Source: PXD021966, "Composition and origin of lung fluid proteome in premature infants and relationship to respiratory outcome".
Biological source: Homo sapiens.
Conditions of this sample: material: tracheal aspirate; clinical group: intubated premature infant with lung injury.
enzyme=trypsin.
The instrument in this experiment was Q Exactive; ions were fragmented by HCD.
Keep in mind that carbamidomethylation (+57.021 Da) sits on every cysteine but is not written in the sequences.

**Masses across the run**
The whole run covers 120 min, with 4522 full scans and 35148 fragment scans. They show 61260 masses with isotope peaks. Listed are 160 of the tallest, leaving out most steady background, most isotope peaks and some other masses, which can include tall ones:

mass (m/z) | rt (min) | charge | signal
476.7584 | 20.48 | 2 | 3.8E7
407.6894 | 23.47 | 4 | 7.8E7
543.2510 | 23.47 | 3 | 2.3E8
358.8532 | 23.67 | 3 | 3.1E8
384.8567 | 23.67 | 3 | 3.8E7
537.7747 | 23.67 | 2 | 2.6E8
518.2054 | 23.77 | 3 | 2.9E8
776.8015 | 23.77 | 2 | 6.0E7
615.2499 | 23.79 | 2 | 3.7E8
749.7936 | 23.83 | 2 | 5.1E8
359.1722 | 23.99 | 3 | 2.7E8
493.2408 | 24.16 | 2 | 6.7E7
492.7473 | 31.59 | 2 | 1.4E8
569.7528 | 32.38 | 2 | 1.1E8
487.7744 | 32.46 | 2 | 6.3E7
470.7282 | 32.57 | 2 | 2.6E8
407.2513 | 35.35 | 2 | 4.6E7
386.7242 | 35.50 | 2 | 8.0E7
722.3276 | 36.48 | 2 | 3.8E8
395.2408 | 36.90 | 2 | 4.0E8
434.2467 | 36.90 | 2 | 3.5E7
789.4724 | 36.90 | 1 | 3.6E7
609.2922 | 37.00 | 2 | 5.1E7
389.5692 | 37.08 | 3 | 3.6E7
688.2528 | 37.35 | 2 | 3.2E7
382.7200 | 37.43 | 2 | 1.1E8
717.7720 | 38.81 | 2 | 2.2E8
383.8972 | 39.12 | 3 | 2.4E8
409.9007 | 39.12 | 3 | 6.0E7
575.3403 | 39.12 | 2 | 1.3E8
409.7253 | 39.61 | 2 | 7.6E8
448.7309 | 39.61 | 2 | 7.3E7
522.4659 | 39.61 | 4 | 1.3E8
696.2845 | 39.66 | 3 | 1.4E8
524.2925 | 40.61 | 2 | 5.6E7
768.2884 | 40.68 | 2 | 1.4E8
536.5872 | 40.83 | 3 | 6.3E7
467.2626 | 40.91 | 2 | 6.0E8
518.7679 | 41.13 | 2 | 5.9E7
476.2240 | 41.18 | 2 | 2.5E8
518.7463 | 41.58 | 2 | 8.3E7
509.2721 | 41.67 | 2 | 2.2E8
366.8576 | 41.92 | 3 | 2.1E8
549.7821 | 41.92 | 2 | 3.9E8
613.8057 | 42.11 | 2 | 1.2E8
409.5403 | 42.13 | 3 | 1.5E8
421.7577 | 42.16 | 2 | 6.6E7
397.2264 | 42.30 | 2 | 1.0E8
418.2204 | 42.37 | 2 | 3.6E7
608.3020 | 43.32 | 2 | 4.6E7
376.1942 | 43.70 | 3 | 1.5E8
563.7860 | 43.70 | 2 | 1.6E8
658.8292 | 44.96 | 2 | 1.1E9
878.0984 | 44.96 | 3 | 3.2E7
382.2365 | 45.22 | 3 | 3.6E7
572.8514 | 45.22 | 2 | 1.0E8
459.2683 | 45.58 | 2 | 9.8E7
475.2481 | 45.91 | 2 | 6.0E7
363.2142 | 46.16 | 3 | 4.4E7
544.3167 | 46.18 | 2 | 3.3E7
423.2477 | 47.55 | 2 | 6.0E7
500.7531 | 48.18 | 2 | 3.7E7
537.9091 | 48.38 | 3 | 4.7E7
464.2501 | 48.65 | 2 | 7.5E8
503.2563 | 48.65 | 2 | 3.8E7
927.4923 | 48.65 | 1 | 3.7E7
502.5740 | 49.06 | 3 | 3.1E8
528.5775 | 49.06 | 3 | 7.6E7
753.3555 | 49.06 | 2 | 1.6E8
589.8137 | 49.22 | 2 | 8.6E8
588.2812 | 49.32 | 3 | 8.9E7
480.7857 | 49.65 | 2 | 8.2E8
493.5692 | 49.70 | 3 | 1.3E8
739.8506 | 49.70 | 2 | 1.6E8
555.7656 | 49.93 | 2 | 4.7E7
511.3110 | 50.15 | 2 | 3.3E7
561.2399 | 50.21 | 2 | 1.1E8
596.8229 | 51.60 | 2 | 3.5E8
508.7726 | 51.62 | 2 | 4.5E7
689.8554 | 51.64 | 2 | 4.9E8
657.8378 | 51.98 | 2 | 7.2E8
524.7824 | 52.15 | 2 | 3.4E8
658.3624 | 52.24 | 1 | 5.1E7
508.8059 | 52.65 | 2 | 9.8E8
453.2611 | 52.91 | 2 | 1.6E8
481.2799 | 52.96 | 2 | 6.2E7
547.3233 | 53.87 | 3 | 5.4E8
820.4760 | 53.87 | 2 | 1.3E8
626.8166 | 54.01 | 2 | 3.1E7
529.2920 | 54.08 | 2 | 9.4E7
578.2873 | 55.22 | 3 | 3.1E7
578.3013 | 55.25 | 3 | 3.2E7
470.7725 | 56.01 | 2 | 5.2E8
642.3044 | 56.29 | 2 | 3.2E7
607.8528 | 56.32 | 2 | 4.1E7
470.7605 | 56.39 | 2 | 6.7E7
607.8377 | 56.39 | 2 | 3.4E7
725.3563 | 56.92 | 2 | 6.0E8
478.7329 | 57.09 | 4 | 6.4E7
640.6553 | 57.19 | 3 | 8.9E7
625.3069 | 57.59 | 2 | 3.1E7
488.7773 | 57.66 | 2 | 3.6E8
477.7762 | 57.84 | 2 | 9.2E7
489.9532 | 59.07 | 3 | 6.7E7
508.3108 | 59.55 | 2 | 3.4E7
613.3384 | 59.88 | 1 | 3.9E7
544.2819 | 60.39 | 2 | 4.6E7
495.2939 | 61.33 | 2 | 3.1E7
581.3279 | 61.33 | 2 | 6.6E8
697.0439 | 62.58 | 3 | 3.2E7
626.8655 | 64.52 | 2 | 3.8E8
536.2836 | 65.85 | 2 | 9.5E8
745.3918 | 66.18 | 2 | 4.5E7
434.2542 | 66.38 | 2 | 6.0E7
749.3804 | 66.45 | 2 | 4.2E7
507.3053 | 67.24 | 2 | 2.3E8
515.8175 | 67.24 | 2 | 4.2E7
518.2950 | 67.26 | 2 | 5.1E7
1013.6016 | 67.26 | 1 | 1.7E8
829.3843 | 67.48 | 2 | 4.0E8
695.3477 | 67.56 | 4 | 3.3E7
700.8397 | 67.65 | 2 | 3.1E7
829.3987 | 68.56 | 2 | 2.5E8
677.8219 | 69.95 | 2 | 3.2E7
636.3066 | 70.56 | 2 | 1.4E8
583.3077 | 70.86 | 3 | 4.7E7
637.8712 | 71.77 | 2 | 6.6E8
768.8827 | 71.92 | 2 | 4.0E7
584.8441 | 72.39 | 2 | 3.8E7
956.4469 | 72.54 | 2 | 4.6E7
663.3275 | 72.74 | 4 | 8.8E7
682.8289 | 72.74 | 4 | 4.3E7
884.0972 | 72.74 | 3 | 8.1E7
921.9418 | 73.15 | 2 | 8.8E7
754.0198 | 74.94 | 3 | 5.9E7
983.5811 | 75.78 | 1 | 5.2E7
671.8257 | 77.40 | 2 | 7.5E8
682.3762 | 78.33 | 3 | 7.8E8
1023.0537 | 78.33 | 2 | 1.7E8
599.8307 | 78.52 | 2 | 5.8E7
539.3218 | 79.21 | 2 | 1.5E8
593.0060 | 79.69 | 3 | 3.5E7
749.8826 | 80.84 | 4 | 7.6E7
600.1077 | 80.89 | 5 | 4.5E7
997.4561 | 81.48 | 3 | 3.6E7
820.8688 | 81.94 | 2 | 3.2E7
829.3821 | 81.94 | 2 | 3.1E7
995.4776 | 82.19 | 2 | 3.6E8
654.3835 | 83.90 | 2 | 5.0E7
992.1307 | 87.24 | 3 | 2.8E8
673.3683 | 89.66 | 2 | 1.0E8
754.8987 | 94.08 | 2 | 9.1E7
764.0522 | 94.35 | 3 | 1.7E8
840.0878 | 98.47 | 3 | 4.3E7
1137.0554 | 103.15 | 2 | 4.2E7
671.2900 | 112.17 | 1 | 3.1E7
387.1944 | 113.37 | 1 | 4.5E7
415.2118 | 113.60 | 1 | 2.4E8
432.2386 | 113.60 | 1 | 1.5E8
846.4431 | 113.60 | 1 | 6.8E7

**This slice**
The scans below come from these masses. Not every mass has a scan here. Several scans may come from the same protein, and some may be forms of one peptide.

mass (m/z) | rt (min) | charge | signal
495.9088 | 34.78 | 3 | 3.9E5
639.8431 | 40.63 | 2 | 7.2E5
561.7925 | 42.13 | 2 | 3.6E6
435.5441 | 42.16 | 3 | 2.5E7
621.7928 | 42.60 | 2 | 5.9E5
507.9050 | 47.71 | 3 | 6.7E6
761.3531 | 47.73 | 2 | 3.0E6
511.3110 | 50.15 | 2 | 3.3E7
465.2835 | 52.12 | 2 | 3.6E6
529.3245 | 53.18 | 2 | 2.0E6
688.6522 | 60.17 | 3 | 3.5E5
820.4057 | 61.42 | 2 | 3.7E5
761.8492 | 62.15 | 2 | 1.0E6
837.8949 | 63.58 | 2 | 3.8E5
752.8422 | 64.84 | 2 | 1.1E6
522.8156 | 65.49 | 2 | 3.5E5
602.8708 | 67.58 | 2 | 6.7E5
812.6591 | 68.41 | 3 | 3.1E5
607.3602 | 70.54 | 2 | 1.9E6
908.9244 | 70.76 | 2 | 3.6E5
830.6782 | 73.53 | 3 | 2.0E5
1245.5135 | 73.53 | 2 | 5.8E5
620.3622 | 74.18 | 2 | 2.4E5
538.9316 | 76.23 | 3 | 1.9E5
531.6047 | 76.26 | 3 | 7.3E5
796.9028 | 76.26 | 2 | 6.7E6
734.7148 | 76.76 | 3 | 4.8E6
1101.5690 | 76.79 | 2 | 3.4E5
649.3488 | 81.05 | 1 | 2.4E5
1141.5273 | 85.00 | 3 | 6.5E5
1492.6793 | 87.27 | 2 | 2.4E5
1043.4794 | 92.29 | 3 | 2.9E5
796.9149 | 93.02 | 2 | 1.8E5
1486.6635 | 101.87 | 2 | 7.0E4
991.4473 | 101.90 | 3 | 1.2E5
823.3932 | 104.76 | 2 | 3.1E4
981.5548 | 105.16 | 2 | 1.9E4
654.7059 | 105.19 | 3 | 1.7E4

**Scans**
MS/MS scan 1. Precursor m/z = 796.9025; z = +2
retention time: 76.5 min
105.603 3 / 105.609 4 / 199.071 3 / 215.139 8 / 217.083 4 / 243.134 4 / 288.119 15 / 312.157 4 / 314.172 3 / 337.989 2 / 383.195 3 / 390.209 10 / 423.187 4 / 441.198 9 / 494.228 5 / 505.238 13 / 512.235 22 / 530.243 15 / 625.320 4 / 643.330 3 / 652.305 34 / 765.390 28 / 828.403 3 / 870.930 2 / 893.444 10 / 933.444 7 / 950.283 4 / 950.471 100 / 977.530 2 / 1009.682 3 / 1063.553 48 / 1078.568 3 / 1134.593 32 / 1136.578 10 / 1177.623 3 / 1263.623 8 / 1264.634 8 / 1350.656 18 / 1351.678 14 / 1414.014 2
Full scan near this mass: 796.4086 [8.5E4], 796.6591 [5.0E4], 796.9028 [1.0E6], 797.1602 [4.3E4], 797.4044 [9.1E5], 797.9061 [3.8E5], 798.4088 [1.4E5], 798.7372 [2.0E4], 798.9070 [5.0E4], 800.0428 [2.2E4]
Hits:
- ELSEALGQIFDSQR	0.99
From: Galectin-3-binding protein (LGALS3BP, Q08380)
Matched peaks:
950.471 → y8
1063.553 → y9
652.305 → y5
1134.593 → y10
765.390 → y6
512.235 → b5-H2O
1350.656 → y12
530.243 → b5
288.119 → SEA internal
505.238 → y4
390.209 → y3
893.444 → y7
441.198 → b4-H2O
215.139 → a2
1264.634 → y11+i
1263.623 → y11
933.444 → y8-NH3
243.134 → b2
625.320 → b6-H2O
312.157 → b3-H2O
217.083 → SE internal
199.071 → SE-H2O internal
828.403 → b8
643.330 → b6
314.172 → EAL internal

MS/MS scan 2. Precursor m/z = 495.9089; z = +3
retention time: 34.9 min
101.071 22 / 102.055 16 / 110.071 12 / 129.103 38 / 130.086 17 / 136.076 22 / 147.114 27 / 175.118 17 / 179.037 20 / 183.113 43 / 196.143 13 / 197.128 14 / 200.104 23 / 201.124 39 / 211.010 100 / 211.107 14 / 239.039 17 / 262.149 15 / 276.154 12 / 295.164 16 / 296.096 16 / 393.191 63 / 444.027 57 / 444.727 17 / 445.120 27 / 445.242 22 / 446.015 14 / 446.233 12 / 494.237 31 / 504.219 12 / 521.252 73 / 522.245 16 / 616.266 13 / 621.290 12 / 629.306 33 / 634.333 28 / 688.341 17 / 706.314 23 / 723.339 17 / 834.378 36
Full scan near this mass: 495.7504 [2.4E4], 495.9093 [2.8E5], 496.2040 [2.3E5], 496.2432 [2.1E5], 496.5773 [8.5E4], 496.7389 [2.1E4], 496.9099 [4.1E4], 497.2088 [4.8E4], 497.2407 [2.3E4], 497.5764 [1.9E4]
Hits:
- EVAGHTEQLQMSR	0.99
From: Keratin, type I cytoskeletal 19 (KRT19, P08727) (or a close relative)
Matched peaks:
521.252 → y4
393.191 → y3
201.124 → a2
834.378 → b8-H2O
629.306 → y11²⁺
494.237 → b5
634.333 → y5
706.314 → b7-H2O
101.071 → immonium Q
175.118 → y1
102.055 → a1
262.149 → y2
211.107 → b2-H2O
504.219 → y4-NH3
110.071 → immonium H

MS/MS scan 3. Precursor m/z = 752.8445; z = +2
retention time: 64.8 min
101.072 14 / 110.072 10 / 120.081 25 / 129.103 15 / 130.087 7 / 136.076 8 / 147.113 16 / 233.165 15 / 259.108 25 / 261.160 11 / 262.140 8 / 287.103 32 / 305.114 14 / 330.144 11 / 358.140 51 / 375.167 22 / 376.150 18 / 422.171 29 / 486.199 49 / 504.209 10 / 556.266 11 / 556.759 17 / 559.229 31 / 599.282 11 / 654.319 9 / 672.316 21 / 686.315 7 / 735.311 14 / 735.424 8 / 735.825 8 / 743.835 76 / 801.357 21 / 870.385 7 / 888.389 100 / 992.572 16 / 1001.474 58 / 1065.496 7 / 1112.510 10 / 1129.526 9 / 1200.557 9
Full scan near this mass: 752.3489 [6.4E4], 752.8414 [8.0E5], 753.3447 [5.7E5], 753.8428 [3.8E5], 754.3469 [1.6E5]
Hits: no peptide assigned

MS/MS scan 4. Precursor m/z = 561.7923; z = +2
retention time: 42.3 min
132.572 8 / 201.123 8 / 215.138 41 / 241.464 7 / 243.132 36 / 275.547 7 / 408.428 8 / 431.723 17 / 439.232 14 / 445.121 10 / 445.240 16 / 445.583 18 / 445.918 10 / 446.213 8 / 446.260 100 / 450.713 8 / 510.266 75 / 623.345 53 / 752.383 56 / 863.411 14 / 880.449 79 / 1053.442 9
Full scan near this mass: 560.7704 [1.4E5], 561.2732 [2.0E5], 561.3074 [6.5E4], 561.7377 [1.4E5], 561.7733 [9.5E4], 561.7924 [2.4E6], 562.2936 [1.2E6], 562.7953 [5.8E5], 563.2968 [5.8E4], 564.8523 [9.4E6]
Hits:
- LEQEIATYR	0.99
From: Keratin, type I cytoskeletal 19 (KRT19, P08727) (or a close relative)
Matched peaks:
880.449 → y7
510.266 → y4
752.383 → y6
623.345 → y5
215.138 → a2
243.132 → b2
431.723 → y7-H2O²⁺
439.232 → y3
863.411 → y7-NH3

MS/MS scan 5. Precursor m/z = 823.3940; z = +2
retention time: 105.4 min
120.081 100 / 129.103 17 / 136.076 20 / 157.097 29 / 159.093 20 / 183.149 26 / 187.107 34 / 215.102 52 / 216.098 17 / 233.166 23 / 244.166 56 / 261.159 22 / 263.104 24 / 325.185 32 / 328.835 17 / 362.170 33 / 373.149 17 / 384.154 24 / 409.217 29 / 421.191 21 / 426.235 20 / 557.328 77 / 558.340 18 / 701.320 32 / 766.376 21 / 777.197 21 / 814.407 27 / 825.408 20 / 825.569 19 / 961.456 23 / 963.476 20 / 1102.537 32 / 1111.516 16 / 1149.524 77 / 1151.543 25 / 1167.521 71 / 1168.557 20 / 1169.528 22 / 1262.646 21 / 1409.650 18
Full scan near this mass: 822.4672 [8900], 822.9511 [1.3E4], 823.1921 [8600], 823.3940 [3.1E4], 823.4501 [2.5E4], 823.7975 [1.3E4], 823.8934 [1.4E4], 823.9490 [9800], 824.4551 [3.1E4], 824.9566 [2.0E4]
Hits: unknown

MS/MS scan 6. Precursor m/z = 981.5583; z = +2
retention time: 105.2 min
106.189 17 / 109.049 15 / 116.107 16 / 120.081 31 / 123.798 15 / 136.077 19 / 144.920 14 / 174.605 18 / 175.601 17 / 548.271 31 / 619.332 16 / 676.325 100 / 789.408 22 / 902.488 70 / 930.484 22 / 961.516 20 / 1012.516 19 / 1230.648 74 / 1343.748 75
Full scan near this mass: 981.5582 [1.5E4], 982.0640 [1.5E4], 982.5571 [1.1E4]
Hits:
- FSIASLLTQVLLGAGENTK	0.90
From: Plasma protease C1 inhibitor (SERPING1, P05155)
Matched peaks:
676.325 → y7
1343.748 → y13
1230.648 → y12
902.488 → y9
120.081 → immonium F
548.271 → y5
789.408 → y8
961.516 → b9

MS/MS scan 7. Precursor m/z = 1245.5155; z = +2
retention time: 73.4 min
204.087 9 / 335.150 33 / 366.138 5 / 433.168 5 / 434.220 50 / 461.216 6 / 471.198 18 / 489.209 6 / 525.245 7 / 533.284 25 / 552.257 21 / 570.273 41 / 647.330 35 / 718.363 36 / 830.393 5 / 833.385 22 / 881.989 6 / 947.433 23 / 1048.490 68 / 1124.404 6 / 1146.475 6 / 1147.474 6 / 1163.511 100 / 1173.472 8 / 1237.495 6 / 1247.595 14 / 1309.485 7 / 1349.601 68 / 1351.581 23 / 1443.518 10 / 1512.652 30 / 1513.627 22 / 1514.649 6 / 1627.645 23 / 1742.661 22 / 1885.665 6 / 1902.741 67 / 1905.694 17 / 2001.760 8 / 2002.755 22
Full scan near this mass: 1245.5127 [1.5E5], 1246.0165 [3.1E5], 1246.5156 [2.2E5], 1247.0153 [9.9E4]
Hits:
- GSWGTVCDDYWDTNDANVVCR	0.99
From: Scavenger receptor cysteine-rich domain-containing protein DMBT1 (DMBT1, Q9UGM3)
Matched peaks:
1163.511 → y10
1048.490 → y9
1349.601 → y11
1902.741 → y15
434.220 → y3
570.273 → b6-H2O
718.363 → y6
647.330 → y5
335.150 → y2
1512.652 → y12
533.284 → y4
947.433 → y8
833.385 → y7
471.198 → b5-H2O
1173.472 → y19²⁺
1309.485 → b11-H2O
489.209 → b5
1147.474 → y10-NH3+i
1146.475 → y10-NH3
461.216 → a5

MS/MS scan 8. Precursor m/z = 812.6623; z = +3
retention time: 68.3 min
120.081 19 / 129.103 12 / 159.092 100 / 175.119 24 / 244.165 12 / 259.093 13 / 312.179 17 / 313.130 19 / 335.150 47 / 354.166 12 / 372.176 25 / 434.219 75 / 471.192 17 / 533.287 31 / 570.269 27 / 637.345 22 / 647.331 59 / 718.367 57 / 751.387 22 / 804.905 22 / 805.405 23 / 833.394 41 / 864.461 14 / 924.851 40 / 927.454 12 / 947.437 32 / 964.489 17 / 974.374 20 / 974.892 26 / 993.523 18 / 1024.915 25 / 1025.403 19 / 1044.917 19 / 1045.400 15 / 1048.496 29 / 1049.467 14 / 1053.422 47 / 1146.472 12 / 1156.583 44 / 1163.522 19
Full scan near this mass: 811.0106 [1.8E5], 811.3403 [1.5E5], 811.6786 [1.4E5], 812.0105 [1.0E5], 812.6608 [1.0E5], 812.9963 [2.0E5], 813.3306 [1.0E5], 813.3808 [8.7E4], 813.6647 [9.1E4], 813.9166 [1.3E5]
Hits:
- GSWGTVCDDSWDTNDANVVCR + a sodium ion in place of a proton (+21.982 Da) (site open)	0.90
From: Scavenger receptor cysteine-rich domain-containing protein DMBT1 (DMBT1, Q9UGM3)
Matched peaks:
159.092 → immonium W
434.219 → y3
647.331 → y5
718.367 → y6
335.150 → y2
1053.422 → y18²⁺
833.394 → y7
924.851 → y15²⁺
947.437 → y8
533.287 → y4
1048.496 → y9
570.269 → b6-H2O
1024.915 → y17²⁺
175.119 → y1
313.130 → b3-H2O
1163.522 → y10

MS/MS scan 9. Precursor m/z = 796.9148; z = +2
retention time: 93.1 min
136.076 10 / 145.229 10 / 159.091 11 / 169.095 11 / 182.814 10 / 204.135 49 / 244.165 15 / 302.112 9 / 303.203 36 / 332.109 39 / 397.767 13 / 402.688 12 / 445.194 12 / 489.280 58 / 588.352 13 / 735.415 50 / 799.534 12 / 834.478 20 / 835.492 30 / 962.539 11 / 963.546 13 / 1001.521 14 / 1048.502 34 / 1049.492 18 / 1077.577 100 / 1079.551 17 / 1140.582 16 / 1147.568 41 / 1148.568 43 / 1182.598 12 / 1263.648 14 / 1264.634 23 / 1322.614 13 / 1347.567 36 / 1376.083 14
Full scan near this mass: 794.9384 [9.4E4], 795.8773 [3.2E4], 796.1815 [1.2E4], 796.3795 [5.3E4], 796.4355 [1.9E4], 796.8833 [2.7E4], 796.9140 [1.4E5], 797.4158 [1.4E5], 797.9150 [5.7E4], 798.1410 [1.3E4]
Hits:
- LDTWDQVFVWVGK	0.99
From: Gelsolin (GSN, P06396)
Matched peaks:
1077.577 → y9
489.280 → y4
735.415 → y6
204.135 → y2
303.203 → y3
834.478 → y7
1263.648 → y10
588.352 → y5
963.546 → y8+i
962.539 → y8
159.091 → immonium W
302.112 → WD internal

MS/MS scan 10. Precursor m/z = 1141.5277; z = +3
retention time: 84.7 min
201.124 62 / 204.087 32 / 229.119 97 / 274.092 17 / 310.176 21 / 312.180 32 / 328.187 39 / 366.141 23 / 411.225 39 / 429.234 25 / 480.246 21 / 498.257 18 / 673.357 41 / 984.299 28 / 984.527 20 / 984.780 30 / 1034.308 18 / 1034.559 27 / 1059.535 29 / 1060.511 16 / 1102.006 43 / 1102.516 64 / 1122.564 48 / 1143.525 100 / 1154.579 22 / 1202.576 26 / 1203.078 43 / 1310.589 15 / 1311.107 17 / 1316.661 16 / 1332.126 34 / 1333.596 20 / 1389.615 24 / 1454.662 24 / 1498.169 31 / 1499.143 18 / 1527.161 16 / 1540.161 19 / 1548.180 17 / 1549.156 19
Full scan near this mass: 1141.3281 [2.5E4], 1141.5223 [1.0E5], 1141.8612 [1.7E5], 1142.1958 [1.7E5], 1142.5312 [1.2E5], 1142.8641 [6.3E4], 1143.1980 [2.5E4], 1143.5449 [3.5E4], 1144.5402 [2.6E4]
Hits:
- EVVTSEDGSDCPEAMDLGTLSGIGTLDGFR[Deamidated]HR	0.35
- anything else	0.65
From: Fibrinogen alpha chain (FGA, P02671), if the peptide is right
Matched peaks:
229.119 → b2
201.124 → a2
1122.564 → y21²⁺
1203.078 → y22²⁺+i
673.357 → y5
328.187 → b3
411.225 → b4-H2O
1332.126 → y25²⁺
312.180 → y2
1059.535 → y9
1202.576 → y22²⁺
429.234 → b4
1389.615 → y26²⁺
310.176 → b3-H2O
498.257 → b5-H2O
1548.180 → y29²⁺
1316.661 → y12

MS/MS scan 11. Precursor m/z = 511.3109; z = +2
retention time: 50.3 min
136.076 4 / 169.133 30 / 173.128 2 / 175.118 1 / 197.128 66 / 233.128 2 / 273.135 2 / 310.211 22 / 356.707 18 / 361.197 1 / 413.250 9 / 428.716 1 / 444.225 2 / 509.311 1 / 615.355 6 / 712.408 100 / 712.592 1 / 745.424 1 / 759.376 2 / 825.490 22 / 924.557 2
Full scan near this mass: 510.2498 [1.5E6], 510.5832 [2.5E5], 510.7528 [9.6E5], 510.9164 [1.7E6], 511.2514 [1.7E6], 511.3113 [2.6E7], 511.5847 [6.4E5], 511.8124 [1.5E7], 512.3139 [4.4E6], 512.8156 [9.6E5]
Hits:
- PVLPNVLNR	0.50
- PVLNPVLNR	0.25
- anything else	0.25
These differ by one swap of neighbours.
Matched peaks under the best match:
712.408 → y6
197.128 → b2
169.133 → a2
310.211 → b3
825.490 → y7
356.707 → y6²⁺
413.250 → y7²⁺
615.355 → y5
924.557 → y8
175.118 → y1

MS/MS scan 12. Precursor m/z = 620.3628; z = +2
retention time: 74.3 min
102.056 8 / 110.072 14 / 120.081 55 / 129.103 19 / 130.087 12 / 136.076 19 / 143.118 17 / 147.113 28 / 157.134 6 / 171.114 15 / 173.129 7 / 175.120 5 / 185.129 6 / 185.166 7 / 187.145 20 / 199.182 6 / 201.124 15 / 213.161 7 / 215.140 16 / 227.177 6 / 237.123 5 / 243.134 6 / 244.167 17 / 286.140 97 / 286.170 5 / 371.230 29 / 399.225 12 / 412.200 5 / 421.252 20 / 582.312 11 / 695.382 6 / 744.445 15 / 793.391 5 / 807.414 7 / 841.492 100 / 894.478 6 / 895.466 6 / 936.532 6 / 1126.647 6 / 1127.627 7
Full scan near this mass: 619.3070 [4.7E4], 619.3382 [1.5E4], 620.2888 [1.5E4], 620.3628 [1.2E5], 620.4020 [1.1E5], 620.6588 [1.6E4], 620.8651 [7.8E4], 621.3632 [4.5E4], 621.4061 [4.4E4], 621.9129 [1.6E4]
Hits:
- LGDLPWQVAIK	0.99
From: Complement factor I (CFI, P05156)
Matched peaks:
841.492 → y7
286.140 → b3
371.230 → a4
147.113 → y1
421.252 → y7²⁺
129.103 → y1-H2O
143.118 → a2
744.445 → y6
171.114 → b2
130.087 → y1-NH3
399.225 → b4
1126.647 → y10
157.134 → AI-CO internal
185.129 → AI internal
412.200 → PWQ internal
793.391 → b7-NH3

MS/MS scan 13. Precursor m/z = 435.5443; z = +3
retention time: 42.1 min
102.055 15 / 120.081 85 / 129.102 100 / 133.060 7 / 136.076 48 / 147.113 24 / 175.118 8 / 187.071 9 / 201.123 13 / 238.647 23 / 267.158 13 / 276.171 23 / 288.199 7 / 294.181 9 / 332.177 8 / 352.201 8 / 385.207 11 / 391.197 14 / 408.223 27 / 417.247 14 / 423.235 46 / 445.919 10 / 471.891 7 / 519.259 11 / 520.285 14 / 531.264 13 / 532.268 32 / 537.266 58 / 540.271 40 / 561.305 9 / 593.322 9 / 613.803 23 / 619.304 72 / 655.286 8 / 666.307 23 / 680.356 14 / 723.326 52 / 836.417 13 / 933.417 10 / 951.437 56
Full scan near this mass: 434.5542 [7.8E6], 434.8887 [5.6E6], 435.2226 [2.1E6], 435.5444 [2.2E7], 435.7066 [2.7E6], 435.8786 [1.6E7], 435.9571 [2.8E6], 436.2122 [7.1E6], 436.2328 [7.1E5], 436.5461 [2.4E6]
Hits:
- THEGLTEENFK	0.99
From: Short transient receptor potential channel 5 (TRPC5, Q9UL62)
Matched peaks:
129.102 → y1-H2O
120.081 → immonium F
537.266 → y4
408.223 → y3
147.113 → y1
666.307 → y5
276.171 → y2-H2O
102.055 → immonium E
391.197 → y3-NH3
519.259 → y4-H2O
294.181 → y2
Probably mixed in: THLAPYSDELR (3+, m/z 434.55): y1 175.118, y3 417.247, b4 423.235, b5 520.285, y4 532.268, y5 619.304

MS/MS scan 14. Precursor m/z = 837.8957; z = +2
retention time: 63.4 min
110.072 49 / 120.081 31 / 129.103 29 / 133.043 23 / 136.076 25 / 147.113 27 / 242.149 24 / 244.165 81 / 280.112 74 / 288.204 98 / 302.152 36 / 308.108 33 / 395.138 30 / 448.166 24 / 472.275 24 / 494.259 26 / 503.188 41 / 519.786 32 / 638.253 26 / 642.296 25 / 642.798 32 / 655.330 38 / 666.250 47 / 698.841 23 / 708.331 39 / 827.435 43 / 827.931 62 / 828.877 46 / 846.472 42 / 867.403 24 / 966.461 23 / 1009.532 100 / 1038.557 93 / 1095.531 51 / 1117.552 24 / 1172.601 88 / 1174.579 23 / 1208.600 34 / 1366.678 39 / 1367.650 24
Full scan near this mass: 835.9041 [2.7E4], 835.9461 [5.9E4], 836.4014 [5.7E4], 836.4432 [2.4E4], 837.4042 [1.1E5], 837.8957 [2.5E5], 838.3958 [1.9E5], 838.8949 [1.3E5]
Hits:
- DYSHYYTTIQDLR	0.99
From: Keratin, type I cytoskeletal 19 (KRT19, P08727) (or a close relative)
Matched peaks:
1009.532 → y8
288.204 → y2
1172.601 → y9
110.072 → immonium H
666.250 → b5
828.877 → parent-H2O²⁺
846.472 → y7
503.188 → b4
655.330 → y10²⁺
638.253 → a5
136.076 → immonium Y
698.841 → y11²⁺

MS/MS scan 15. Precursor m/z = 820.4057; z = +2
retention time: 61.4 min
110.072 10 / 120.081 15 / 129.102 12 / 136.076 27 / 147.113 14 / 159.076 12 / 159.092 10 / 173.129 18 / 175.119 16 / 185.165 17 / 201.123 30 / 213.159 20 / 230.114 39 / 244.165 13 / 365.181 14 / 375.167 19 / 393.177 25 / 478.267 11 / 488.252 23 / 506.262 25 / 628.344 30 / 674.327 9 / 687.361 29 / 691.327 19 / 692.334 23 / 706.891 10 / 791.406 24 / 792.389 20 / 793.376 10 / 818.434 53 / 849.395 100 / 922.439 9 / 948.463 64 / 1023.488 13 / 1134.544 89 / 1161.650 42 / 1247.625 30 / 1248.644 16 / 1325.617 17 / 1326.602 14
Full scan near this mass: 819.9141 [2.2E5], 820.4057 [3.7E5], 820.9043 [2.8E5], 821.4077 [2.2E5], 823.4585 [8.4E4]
Hits:
- SAAYLWVGTGASEAEK	0.99
From: Gelsolin (GSN, P06396)
Matched peaks:
849.395 → y9
1134.544 → y11
948.463 → y10
230.114 → b3
1247.625 → y12
136.076 → immonium Y
393.177 → b4
506.262 → b5
791.406 → b7
488.252 → b5-H2O
692.334 → b6
691.327 → y7
375.167 → b4-H2O
147.113 → y1
365.181 → a4
159.076 → b2
129.102 → y1-H2O
478.267 → a5
159.092 → immonium W
674.327 → b6-H2O

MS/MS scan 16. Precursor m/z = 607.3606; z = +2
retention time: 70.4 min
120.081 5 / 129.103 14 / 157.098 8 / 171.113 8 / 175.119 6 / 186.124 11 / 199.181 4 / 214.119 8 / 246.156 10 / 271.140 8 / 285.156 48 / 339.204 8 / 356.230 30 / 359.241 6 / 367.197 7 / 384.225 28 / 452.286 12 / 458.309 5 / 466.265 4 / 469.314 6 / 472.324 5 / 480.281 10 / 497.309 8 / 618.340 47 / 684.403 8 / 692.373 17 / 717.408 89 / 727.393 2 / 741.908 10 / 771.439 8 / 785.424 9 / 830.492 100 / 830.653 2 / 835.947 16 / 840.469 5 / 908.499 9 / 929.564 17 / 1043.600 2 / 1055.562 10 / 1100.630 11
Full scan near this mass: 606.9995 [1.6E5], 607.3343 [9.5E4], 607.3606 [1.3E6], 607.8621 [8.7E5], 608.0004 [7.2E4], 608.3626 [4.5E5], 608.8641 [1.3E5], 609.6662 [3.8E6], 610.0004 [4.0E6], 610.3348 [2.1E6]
Hits:
- LGNVLVCVLAR	0.99
From: Hemoglobin subunit delta (HBD, P02042) (or a close relative)
Matched peaks:
830.492 → y7
717.408 → y6
285.156 → b3
618.340 → y5
356.230 → a4
384.225 → b4
929.564 → y8
186.124 → NV-CO internal
1100.630 → y10
480.281 → b5-NH3
246.156 → y2
497.309 → b5
271.140 → GNV internal
214.119 → NV internal
171.113 → b2
367.197 → b4-NH3
359.241 → y3
469.314 → a5
175.119 → y1
458.309 → y4
1043.600 → y9

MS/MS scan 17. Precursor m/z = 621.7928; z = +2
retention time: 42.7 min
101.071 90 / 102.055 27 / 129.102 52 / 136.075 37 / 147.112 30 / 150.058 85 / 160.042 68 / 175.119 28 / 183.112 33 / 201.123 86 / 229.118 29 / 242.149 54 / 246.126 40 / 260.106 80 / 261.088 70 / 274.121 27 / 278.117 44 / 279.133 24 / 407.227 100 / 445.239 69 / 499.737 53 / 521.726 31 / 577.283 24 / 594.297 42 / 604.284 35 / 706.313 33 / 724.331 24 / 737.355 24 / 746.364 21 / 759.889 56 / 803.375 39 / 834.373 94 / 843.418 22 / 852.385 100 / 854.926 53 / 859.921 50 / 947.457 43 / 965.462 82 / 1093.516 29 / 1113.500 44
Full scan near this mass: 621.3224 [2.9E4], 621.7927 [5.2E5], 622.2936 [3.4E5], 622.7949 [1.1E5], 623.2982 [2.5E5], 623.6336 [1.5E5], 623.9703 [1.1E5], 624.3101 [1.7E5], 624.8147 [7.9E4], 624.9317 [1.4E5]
Hits:
- EVAGHTEQLQM	0.99
From: Keratin, type I cytoskeletal 19 (KRT19, P08727) (or a close relative)
Matched peaks:
852.385 → b8
834.373 → b8-H2O
101.071 → immonium Q
201.123 → a2
150.058 → y1
965.462 → b9
260.106 → y2-H2O
261.088 → y2-NH3
278.117 → y2
947.457 → b9-H2O
706.313 → b7-H2O
1093.516 → b10
229.118 → b2
102.055 → a1
724.331 → b7

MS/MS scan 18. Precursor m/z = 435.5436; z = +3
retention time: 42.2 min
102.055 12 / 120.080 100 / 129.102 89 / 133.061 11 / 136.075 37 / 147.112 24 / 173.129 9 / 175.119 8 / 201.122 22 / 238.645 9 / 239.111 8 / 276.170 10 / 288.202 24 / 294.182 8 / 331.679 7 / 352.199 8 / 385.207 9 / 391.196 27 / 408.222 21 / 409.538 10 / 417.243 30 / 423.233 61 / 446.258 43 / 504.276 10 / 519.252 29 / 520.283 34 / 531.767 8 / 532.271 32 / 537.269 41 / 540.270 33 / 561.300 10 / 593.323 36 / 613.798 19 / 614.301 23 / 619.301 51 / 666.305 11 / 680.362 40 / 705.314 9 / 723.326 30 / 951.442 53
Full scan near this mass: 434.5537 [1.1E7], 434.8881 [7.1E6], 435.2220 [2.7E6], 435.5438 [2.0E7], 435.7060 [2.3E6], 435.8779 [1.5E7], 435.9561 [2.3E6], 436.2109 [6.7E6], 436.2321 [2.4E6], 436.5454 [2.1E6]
Same precursor as scan 13 and at about the same time. Recurring here: that scan's y1, y2, y3, y4 and y5.
Hits:
- THEGLTEENFK	0.99
From: Short transient receptor potential channel 5 (TRPC5, Q9UL62)
Matched peaks:
120.080 → immonium F
129.102 → y1-H2O
537.269 → y4
519.252 → y4-H2O
391.196 → y3-NH3
147.112 → y1
408.222 → y3
102.055 → immonium E
666.305 → y5
276.170 → y2-H2O
239.111 → b2
294.182 → y2
Probably mixed in: THLAPYSDELR (3+, m/z 434.55): y1 175.119, y2 288.202, b3 352.199, y3 417.243, b4 423.233, b5 520.283, y4 532.271, y5 619.301

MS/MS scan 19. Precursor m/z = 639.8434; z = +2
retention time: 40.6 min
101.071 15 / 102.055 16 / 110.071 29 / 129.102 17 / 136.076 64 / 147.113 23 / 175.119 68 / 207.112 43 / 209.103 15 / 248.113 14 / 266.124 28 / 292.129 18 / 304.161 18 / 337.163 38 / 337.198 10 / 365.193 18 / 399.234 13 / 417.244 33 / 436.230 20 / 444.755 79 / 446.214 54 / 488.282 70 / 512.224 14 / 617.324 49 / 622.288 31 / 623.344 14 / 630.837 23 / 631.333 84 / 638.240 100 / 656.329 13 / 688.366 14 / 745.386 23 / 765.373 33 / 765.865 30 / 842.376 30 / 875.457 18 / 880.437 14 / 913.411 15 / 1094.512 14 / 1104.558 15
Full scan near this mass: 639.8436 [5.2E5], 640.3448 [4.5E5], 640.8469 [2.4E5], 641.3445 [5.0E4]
Hits:
- RLEQEIATYR	0.30
- anything else	0.70
From: Keratin, type I cytoskeletal 19 (KRT19, P08727) (or a close relative), if the peptide is right
Matched peaks:
631.333 → parent-NH3²⁺
175.119 → y1
136.076 → immonium Y
630.837 → parent-H2O²⁺
102.055 → immonium E
101.071 → immonium Q
1104.558 → b9
623.344 → y5
880.437 → y7
656.329 → b5
399.234 → b3

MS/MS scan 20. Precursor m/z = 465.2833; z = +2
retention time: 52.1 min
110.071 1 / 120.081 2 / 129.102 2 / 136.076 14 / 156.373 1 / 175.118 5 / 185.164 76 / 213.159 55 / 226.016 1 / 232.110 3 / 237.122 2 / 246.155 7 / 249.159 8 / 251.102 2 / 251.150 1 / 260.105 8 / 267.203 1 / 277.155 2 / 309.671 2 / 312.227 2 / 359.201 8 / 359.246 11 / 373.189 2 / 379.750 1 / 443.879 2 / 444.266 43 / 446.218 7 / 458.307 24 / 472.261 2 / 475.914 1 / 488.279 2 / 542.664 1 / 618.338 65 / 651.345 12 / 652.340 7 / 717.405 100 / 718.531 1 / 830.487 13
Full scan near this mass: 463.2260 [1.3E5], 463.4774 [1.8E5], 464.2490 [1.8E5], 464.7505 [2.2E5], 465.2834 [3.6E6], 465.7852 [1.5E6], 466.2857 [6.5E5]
Compared with scan 16, the neutral mass is about 284.15 Da lighter. The peaks in common include scan 16's y1, y2, y4, y5, y6 and y7. Shifted by that mass: scan 16's b5 to 213.159 (b2 here).
Hits:
- VLVCVLAR	0.99
From: Hemoglobin subunit delta (HBD, P02042) (or a close relative)
Matched peaks:
717.405 → y6
185.164 → a2
618.338 → y5
213.159 → b2
444.266 → a4
458.307 → y4
830.487 → y7
260.105 → VC internal
246.155 → y2
175.118 → y1
232.110 → VC-CO internal
312.227 → b3
472.261 → b4
373.189 → LVC internal
309.671 → y5²⁺

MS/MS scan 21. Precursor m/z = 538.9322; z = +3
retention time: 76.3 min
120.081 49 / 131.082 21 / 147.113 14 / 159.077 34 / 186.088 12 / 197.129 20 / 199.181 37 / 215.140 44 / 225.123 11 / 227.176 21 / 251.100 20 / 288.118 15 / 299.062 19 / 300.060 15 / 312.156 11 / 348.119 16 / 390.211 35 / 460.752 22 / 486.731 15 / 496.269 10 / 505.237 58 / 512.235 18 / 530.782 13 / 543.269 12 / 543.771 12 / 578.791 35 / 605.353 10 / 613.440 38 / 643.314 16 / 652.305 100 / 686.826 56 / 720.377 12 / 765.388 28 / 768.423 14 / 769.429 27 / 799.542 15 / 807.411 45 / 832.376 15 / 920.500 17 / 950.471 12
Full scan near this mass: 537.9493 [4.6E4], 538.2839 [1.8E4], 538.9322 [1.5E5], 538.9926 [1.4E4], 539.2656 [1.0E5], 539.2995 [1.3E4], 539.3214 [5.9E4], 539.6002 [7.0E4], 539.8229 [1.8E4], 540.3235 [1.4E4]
Hits: no reliable match

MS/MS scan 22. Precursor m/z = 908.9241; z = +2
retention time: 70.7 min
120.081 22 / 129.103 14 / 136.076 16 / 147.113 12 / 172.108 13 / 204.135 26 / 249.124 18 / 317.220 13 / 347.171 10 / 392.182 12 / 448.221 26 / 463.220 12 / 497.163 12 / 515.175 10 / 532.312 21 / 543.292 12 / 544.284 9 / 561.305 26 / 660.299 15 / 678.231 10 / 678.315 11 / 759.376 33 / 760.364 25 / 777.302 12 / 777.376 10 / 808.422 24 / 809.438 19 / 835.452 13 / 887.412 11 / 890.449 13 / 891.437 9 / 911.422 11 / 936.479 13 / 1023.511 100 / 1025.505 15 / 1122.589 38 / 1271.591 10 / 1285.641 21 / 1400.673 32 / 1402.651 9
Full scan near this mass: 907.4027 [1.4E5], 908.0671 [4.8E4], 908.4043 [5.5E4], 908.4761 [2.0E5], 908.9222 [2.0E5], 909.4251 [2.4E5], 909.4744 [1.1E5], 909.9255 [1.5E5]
Hits:
- DSGR[Deamidated]DYVSQFEGSALGK	0.90
From: Apolipoprotein A-I (APOA1, P02647)
Matched peaks:
1023.511 → y10
1122.589 → y11
1400.673 → y13
204.135 → y2
808.422 → y8
120.081 → immonium F
532.312 → y6
1285.641 → y12
136.076 → immonium Y
129.103 → y1-H2O
936.479 → y9
317.220 → y3
147.113 → y1
777.302 → b7-NH3
515.175 → b5-NH3
678.231 → b6-NH3

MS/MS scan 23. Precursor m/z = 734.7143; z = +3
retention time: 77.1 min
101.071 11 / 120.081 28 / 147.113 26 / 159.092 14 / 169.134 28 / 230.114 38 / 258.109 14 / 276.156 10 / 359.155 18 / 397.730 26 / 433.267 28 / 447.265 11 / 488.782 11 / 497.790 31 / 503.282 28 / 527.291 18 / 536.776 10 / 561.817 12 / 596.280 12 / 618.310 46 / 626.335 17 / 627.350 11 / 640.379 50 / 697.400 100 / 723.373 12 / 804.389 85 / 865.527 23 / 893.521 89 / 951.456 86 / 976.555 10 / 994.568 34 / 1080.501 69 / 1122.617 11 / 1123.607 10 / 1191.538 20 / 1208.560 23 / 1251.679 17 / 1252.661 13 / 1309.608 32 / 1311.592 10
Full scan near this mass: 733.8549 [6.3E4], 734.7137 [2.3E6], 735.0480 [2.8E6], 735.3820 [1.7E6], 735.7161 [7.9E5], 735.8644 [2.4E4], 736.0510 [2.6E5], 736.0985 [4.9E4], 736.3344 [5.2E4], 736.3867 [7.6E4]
Hits:
- LREQLGPVTQEFWDNLEK	0.99
From: Apolipoprotein A-I (APOA1, P02647)
Matched peaks:
697.400 → b6
893.521 → b8
951.456 → y7
804.389 → y6
1080.501 → y8
640.379 → b5
618.310 → y5
230.114 → TQ internal
994.568 → b9
1309.608 → y10
497.790 → b9²⁺
503.282 → y4
120.081 → immonium F
397.730 → b7²⁺
147.113 → y1
865.527 → a8
1208.560 → y9
1191.538 → y9-NH3
359.155 → TQE internal
527.291 → b4
1251.679 → b11
626.335 → b11²⁺
159.092 → immonium W
258.109 → EQ internal
561.817 → b10²⁺
101.071 → immonium Q
447.265 → b8²⁺
488.782 → b9-H2O²⁺
276.156 → y2
976.555 → b9-H2O

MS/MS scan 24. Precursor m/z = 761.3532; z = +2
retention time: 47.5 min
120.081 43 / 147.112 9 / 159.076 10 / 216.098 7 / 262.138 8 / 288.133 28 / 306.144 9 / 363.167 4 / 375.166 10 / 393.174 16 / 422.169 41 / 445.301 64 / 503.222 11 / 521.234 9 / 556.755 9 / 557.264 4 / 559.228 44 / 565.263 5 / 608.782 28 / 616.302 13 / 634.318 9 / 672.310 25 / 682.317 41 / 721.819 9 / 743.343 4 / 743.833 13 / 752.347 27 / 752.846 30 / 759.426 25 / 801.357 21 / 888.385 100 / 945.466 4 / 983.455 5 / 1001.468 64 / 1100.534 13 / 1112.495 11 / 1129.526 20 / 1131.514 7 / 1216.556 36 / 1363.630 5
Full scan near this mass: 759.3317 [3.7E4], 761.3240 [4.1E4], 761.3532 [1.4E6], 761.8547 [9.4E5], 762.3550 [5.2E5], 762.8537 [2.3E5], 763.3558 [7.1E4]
Hits:
- GTFSQLSELHCDK	0.99
From: Hemoglobin subunit delta (HBD, P02042) (or a close relative)
Matched peaks:
888.385 → y7
1001.468 → y8
559.228 → y4
120.081 → immonium F
682.317 → y11²⁺
422.169 → y3
1216.556 → y10
752.846 → parent-H2O²⁺+i
288.133 → b3-H2O
608.782 → y10²⁺
752.347 → parent-H2O²⁺
672.310 → y5
801.357 → y6
1129.526 → y9
393.174 → b4
616.302 → b6-H2O
1100.534 → b10
1112.495 → y9-NH3
503.222 → b5-H2O
159.076 → b2
375.166 → b4-H2O
521.234 → b5
306.144 → b3
556.755 → y9-NH3²⁺
147.112 → y1
634.318 → b6
262.138 → y2
216.098 → SQ internal
565.263 → y9²⁺
983.455 → y8-H2O
1363.630 → y11
363.167 → FSQ internal
945.466 → b9-H2O

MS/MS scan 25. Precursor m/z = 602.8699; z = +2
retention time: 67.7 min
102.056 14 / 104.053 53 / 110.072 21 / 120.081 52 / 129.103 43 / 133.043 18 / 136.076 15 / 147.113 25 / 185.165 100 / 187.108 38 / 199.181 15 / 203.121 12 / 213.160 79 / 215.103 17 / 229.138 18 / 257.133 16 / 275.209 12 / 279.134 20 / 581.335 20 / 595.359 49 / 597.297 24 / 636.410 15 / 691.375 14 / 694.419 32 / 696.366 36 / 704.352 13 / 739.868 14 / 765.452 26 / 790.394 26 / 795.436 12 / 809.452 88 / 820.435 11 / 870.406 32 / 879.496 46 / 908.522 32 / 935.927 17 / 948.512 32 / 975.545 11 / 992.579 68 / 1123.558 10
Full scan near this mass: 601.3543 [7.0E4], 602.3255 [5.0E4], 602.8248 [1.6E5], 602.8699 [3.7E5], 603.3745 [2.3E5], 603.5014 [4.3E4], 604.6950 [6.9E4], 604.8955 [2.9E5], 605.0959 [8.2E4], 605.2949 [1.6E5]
Hits:
- VLLNAIYLSAK	0.99
From: Plasma protease C1 inhibitor (SERPING1, P05155)
Matched peaks:
185.165 → a2
213.160 → b2
992.579 → y9
879.496 → y8
129.103 → y1-H2O
694.419 → y6
765.452 → y7
147.113 → y1
581.335 → y5
136.076 → immonium Y
975.545 → y9-NH3

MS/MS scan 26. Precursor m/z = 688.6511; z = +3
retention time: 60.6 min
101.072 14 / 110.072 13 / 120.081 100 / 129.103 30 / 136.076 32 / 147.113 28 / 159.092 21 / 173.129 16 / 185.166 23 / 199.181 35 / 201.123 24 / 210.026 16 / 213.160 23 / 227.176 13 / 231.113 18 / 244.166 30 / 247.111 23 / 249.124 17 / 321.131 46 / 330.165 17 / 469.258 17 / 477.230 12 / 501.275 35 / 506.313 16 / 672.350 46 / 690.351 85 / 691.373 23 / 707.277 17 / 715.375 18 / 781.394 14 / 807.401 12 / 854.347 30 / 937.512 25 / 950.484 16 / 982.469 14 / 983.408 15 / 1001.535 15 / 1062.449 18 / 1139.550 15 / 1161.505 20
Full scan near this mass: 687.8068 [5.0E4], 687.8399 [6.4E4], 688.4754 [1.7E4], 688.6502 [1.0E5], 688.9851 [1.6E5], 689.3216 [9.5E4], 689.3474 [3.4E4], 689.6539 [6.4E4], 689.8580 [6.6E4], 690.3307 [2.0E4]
Hits:
- ILNN[Deamidated]GHAFNVEFDDSQDK	0.60
- ILNNGHAFN[Deamidated]VEFDDSQDK	0.15
- ILN[Deamidated]NGHAFNVEFDDSQDK	0.10
Too few site-determining ions to place the modification firmly.
From: Carbonic anhydrase 2 (CA2, P00918)
Matched peaks under the best match:
120.081 → immonium F
199.181 → a2
854.347 → y7
129.103 → y1-H2O
147.113 → y1
707.277 → y6
983.408 → y8
982.469 → b9
101.072 → immonium Q
110.072 → immonium H
227.176 → b2
477.230 → y4

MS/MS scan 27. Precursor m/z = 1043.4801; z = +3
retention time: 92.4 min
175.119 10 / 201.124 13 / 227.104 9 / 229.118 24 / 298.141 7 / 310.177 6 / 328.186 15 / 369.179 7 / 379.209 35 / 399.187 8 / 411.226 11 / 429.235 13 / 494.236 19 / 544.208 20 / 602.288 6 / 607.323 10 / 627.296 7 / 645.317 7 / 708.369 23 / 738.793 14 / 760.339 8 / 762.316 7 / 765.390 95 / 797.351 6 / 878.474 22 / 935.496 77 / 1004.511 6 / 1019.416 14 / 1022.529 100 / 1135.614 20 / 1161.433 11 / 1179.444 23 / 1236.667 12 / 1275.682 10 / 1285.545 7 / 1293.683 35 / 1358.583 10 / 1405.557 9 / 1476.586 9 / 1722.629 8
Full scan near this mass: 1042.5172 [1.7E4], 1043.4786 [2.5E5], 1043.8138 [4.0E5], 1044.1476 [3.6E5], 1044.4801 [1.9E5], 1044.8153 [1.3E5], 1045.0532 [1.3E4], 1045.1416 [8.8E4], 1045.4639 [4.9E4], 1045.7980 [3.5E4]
Hits:
- EVVTSEDGSDCPEAMDLGTLSGIGTLDGFR	0.99
From: Fibrinogen alpha chain (FGA, P02671)
Matched peaks:
1022.529 → y10
765.390 → y7
935.496 → y9
379.209 → y3
1293.683 → y13
229.118 → b2
708.369 → y6
1179.444 → b11
878.474 → y8
1135.614 → y11
544.208 → PEAMD internal
494.236 → y4
328.186 → b3
1019.416 → b10
201.124 → a2
429.235 → b4
1236.667 → y12
1161.433 → b11-H2O
411.226 → b4-H2O
175.119 → y1
607.323 → y5
1275.682 → y13-H2O
1476.586 → b14
227.104 → PE internal
1405.557 → b13
760.339 → b7
298.141 → PEA internal
627.296 → b6-H2O
310.177 → b3-H2O
1004.511 → y10-H2O

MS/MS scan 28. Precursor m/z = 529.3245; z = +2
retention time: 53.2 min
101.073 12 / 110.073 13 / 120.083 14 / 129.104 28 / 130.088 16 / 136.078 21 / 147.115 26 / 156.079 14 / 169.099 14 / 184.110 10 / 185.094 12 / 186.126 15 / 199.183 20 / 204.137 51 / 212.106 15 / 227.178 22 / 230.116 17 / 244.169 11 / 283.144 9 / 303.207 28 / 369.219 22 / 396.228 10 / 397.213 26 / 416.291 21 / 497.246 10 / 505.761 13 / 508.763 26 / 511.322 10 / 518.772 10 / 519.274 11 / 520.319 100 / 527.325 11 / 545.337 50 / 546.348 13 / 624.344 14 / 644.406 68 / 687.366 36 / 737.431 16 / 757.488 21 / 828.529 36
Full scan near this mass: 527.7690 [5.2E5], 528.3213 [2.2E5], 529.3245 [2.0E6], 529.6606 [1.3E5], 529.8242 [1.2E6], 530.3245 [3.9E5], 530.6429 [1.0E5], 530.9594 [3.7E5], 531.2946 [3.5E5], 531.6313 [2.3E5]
Hits:
- QTAIAKAGAVK	0.90
From: DNA annealing helicase and endonuclease ZRANB3 (ZRANB3, Q5FWF4)
Matched peaks:
520.319 → parent-H2O²⁺
644.406 → y7
828.529 → y9
397.213 → b4-NH3
147.115 → y1
757.488 → y8
230.116 → b2
130.088 → y1-NH3
212.106 → b2-H2O
101.073 → a1
396.228 → b4-H2O
283.144 → b3-H2O

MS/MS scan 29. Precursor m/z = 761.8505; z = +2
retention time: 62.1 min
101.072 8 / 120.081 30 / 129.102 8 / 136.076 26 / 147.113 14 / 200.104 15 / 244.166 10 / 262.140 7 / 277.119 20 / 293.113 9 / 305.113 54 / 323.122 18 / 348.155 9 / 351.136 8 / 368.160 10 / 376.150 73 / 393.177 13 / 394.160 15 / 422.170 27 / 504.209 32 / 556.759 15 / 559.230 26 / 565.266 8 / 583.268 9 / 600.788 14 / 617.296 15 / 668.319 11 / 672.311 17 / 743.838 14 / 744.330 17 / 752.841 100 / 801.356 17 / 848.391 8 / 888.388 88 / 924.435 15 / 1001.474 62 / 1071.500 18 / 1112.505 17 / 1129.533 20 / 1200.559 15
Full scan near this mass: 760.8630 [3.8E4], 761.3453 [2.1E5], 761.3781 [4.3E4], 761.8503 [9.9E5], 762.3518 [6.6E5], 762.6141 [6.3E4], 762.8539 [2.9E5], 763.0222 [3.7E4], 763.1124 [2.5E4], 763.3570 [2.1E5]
Hits:
- GTFSQLSELHCDK with an M+1 precursor	0.45
- anything else	0.55
From: Hemoglobin subunit delta (HBD, P02042) (or a close relative), if the peptide is right
Matched peaks:
752.841 → parent-NH3²⁺
888.388 → y7
1001.474 → y8
504.209 → b5-NH3
120.081 → immonium F
422.170 → y3
559.230 → y4
1129.533 → y9
801.356 → y6
672.311 → y5
1112.505 → y9-NH3
556.759 → y9-NH3²⁺
617.296 → b6-NH3
147.113 → y1
393.177 → b4
129.102 → y1-H2O
101.072 → immonium Q
565.266 → y9²⁺
262.140 → y2

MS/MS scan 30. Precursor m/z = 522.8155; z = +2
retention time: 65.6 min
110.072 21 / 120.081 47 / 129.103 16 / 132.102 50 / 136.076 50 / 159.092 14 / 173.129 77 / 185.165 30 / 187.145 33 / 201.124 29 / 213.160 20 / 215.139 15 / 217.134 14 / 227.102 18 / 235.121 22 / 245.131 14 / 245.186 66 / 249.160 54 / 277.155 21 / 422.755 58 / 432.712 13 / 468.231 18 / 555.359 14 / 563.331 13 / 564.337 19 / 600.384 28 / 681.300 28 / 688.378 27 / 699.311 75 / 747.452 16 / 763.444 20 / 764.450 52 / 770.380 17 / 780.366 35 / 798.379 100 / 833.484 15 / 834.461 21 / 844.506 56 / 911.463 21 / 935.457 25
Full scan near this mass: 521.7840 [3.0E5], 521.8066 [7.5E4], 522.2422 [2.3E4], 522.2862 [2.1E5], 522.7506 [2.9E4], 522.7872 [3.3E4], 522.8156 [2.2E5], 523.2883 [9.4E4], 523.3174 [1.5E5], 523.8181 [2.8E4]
Hits:
- TVPFQLLAR	0.60
- anything else	0.40
From: Galectin-3-binding protein (LGALS3BP, Q08380), if the peptide is right
Matched peaks:
173.129 → a2
422.755 → y7²⁺
844.506 → y7
120.081 → immonium F
201.124 → b2
600.384 → y5
747.452 → y6

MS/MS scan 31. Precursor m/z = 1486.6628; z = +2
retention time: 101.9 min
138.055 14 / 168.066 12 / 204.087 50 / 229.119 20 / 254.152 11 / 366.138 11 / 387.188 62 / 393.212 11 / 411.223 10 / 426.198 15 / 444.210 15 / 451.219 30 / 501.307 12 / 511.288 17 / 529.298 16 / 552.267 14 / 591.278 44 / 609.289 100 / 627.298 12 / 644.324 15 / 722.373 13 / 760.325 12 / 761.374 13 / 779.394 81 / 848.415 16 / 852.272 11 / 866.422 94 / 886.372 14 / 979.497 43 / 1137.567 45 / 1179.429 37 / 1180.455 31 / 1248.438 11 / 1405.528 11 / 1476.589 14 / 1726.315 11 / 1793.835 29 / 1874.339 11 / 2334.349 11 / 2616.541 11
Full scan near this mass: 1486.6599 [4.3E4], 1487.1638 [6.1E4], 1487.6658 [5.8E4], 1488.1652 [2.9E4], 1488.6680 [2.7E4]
Compared with scan 27, this peptide measures about 156.11 Da lighter. The peaks in common include that scan's b2, b7, b11, b13 and b14. Shifted by that mass: that scan's y5 to 451.219 (y4 here), y6 to 552.267 (y5 here), y7 to 609.289 (y6 here), y8 to 722.373 (y7 here), y9 to 779.394 (y8 here).
Hits:
- EVVTSEDGSDCPEAMDLGTLSGIGTLDGF	0.90
From: Fibrinogen alpha chain (FGA, P02671)
Matched peaks:
609.289 → y6
866.422 → y9
779.394 → y8
387.188 → DLGT internal
1137.567 → y12
591.278 → y6-H2O
979.497 → y10
1179.429 → b11
451.219 → y4
1793.835 → y18
229.119 → b2
848.415 → y9-H2O
1476.589 → b14
552.267 → y5
886.372 → b9-H2O
722.373 → y7
761.374 → y8-H2O
627.298 → b6-H2O
760.325 → b7
1405.528 → b13
411.223 → b4-H2O

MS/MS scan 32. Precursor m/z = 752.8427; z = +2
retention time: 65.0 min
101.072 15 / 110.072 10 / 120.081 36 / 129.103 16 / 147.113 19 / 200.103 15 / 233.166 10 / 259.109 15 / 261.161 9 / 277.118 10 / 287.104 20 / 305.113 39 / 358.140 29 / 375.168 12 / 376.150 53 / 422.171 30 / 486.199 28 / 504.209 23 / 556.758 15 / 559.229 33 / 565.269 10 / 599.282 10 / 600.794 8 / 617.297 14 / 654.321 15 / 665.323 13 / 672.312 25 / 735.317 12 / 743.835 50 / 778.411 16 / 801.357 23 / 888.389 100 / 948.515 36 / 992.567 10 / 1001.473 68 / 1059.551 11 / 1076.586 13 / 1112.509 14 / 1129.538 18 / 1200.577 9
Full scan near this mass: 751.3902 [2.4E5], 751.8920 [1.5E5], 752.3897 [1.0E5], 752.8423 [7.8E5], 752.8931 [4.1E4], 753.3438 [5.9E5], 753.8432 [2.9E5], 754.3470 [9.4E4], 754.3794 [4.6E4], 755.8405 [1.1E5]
Hits: no reliable match

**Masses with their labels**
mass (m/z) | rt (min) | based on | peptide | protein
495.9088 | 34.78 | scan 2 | EVAGHTEQLQMSR | KRT19 (or a close relative)
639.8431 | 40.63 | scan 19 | RLEQEIATYR (only a guess) | KRT19 (or a close relative), if the peptide is right
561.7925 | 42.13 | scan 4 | LEQEIATYR | KRT19 (or a close relative)
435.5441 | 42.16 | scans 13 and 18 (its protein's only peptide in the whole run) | THEGLTEENFK | TRPC5 (rests on one peptide)
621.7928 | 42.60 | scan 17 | EVAGHTEQLQM | KRT19 (or a close relative)
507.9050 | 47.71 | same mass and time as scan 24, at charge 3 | GTFSQLSELHCDK | HBD (or a close relative)
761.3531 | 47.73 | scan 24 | GTFSQLSELHCDK | HBD (or a close relative)
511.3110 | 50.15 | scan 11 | PVLPNVLNR (uncertain) | -
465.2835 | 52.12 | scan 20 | VLVCVLAR | HBD (or a close relative)
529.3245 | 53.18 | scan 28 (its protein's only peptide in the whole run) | QTAIAKAGAVK | ZRANB3 (rests on one peptide)
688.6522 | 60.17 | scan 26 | ILNN[Deamidated]GHAFNVEFDDSQDK (site uncertain) | CA2
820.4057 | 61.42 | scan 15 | SAAYLWVGTGASEAEK | GSN
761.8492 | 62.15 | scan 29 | GTFSQLSELHCDK with an M+1 precursor (only a guess) | HBD (or a close relative), if the peptide is right
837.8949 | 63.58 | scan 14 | DYSHYYTTIQDLR | KRT19 (or a close relative)
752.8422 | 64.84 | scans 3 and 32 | unknown | -
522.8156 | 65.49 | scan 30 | TVPFQLLAR (uncertain) | LGALS3BP, if the peptide is right
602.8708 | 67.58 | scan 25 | VLLNAIYLSAK | SERPING1
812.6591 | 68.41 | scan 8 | GSWGTVCDDSWDTNDANVVCR with a sodium ion in place of a proton (+21.982 Da) (unlocalised) | DMBT1
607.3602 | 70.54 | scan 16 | LGNVLVCVLAR | HBD (or a close relative)
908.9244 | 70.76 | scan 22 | DSGR[Deamidated]DYVSQFEGSALGK | APOA1
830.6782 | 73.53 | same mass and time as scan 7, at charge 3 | GSWGTVCDDYWDTNDANVVCR | DMBT1
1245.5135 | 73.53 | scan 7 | GSWGTVCDDYWDTNDANVVCR | DMBT1
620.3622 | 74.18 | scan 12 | LGDLPWQVAIK | CFI
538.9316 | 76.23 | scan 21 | unknown | -
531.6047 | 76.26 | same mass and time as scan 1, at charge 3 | ELSEALGQIFDSQR | LGALS3BP
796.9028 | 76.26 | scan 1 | ELSEALGQIFDSQR | LGALS3BP
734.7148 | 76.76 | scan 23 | LREQLGPVTQEFWDNLEK | APOA1
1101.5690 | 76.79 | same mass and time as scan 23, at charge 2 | LREQLGPVTQEFWDNLEK | APOA1
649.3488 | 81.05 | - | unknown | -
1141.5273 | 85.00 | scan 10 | EVVTSEDGSDCPEAMDLGTLSGIGTLDGFR[Deamidated]HR (only a guess) | FGA, if the peptide is right
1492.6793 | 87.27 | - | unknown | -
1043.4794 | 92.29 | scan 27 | EVVTSEDGSDCPEAMDLGTLSGIGTLDGFR | FGA
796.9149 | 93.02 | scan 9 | LDTWDQVFVWVGK | GSN
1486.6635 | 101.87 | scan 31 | EVVTSEDGSDCPEAMDLGTLSGIGTLDGF | FGA
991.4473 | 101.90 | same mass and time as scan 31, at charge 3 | EVVTSEDGSDCPEAMDLGTLSGIGTLDGF | FGA
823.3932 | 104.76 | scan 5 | unknown | -
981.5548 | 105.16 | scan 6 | FSIASLLTQVLLGAGENTK | SERPING1
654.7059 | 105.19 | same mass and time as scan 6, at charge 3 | FSIASLLTQVLLGAGENTK | SERPING1

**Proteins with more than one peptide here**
- Scans 2, 4, 14 and 17: 4 peptides of Keratin, type I cytoskeletal 19 (KRT19, P08727). These scans cover residues 126-138, 281-293 and 373-381 of its 400 residues. 1 of the peptides could also come from a close relative. Scan 19 may belong here too.
- Scans 6 and 25: 2 peptides of Plasma protease C1 inhibitor (SERPING1, P05155). These scans cover residues 172-190 and 288-298 of its 500 residues.
- Scans 7 and 8: 2 peptides of Scavenger receptor cysteine-rich domain-containing protein DMBT1 (DMBT1, Q9UGM3). These scans cover residues 121-141 and 253-273 of its 2413 residues.
- Scans 9 and 15: 2 peptides of Gelsolin (GSN, P06396). These scans cover residues 600-615 and 701-713 of its 782 residues.
- Scans 16, 20 and 24: 3 peptides of Hemoglobin subunit delta (HBD, P02042). These scans cover residues 84-96 and 107-117 of its 147 residues. Scan 29 may belong here too.
- Scans 22 and 23: 2 peptides of Apolipoprotein A-I (APOA1, P02647). These scans cover residues 48-64 and 84-101 of its 267 residues.
- Scans 27 and 31: 2 peptides of Fibrinogen alpha chain (FGA, P02671). These scans cover residues 481-510 of its 866 residues. Scan 10 may belong here too.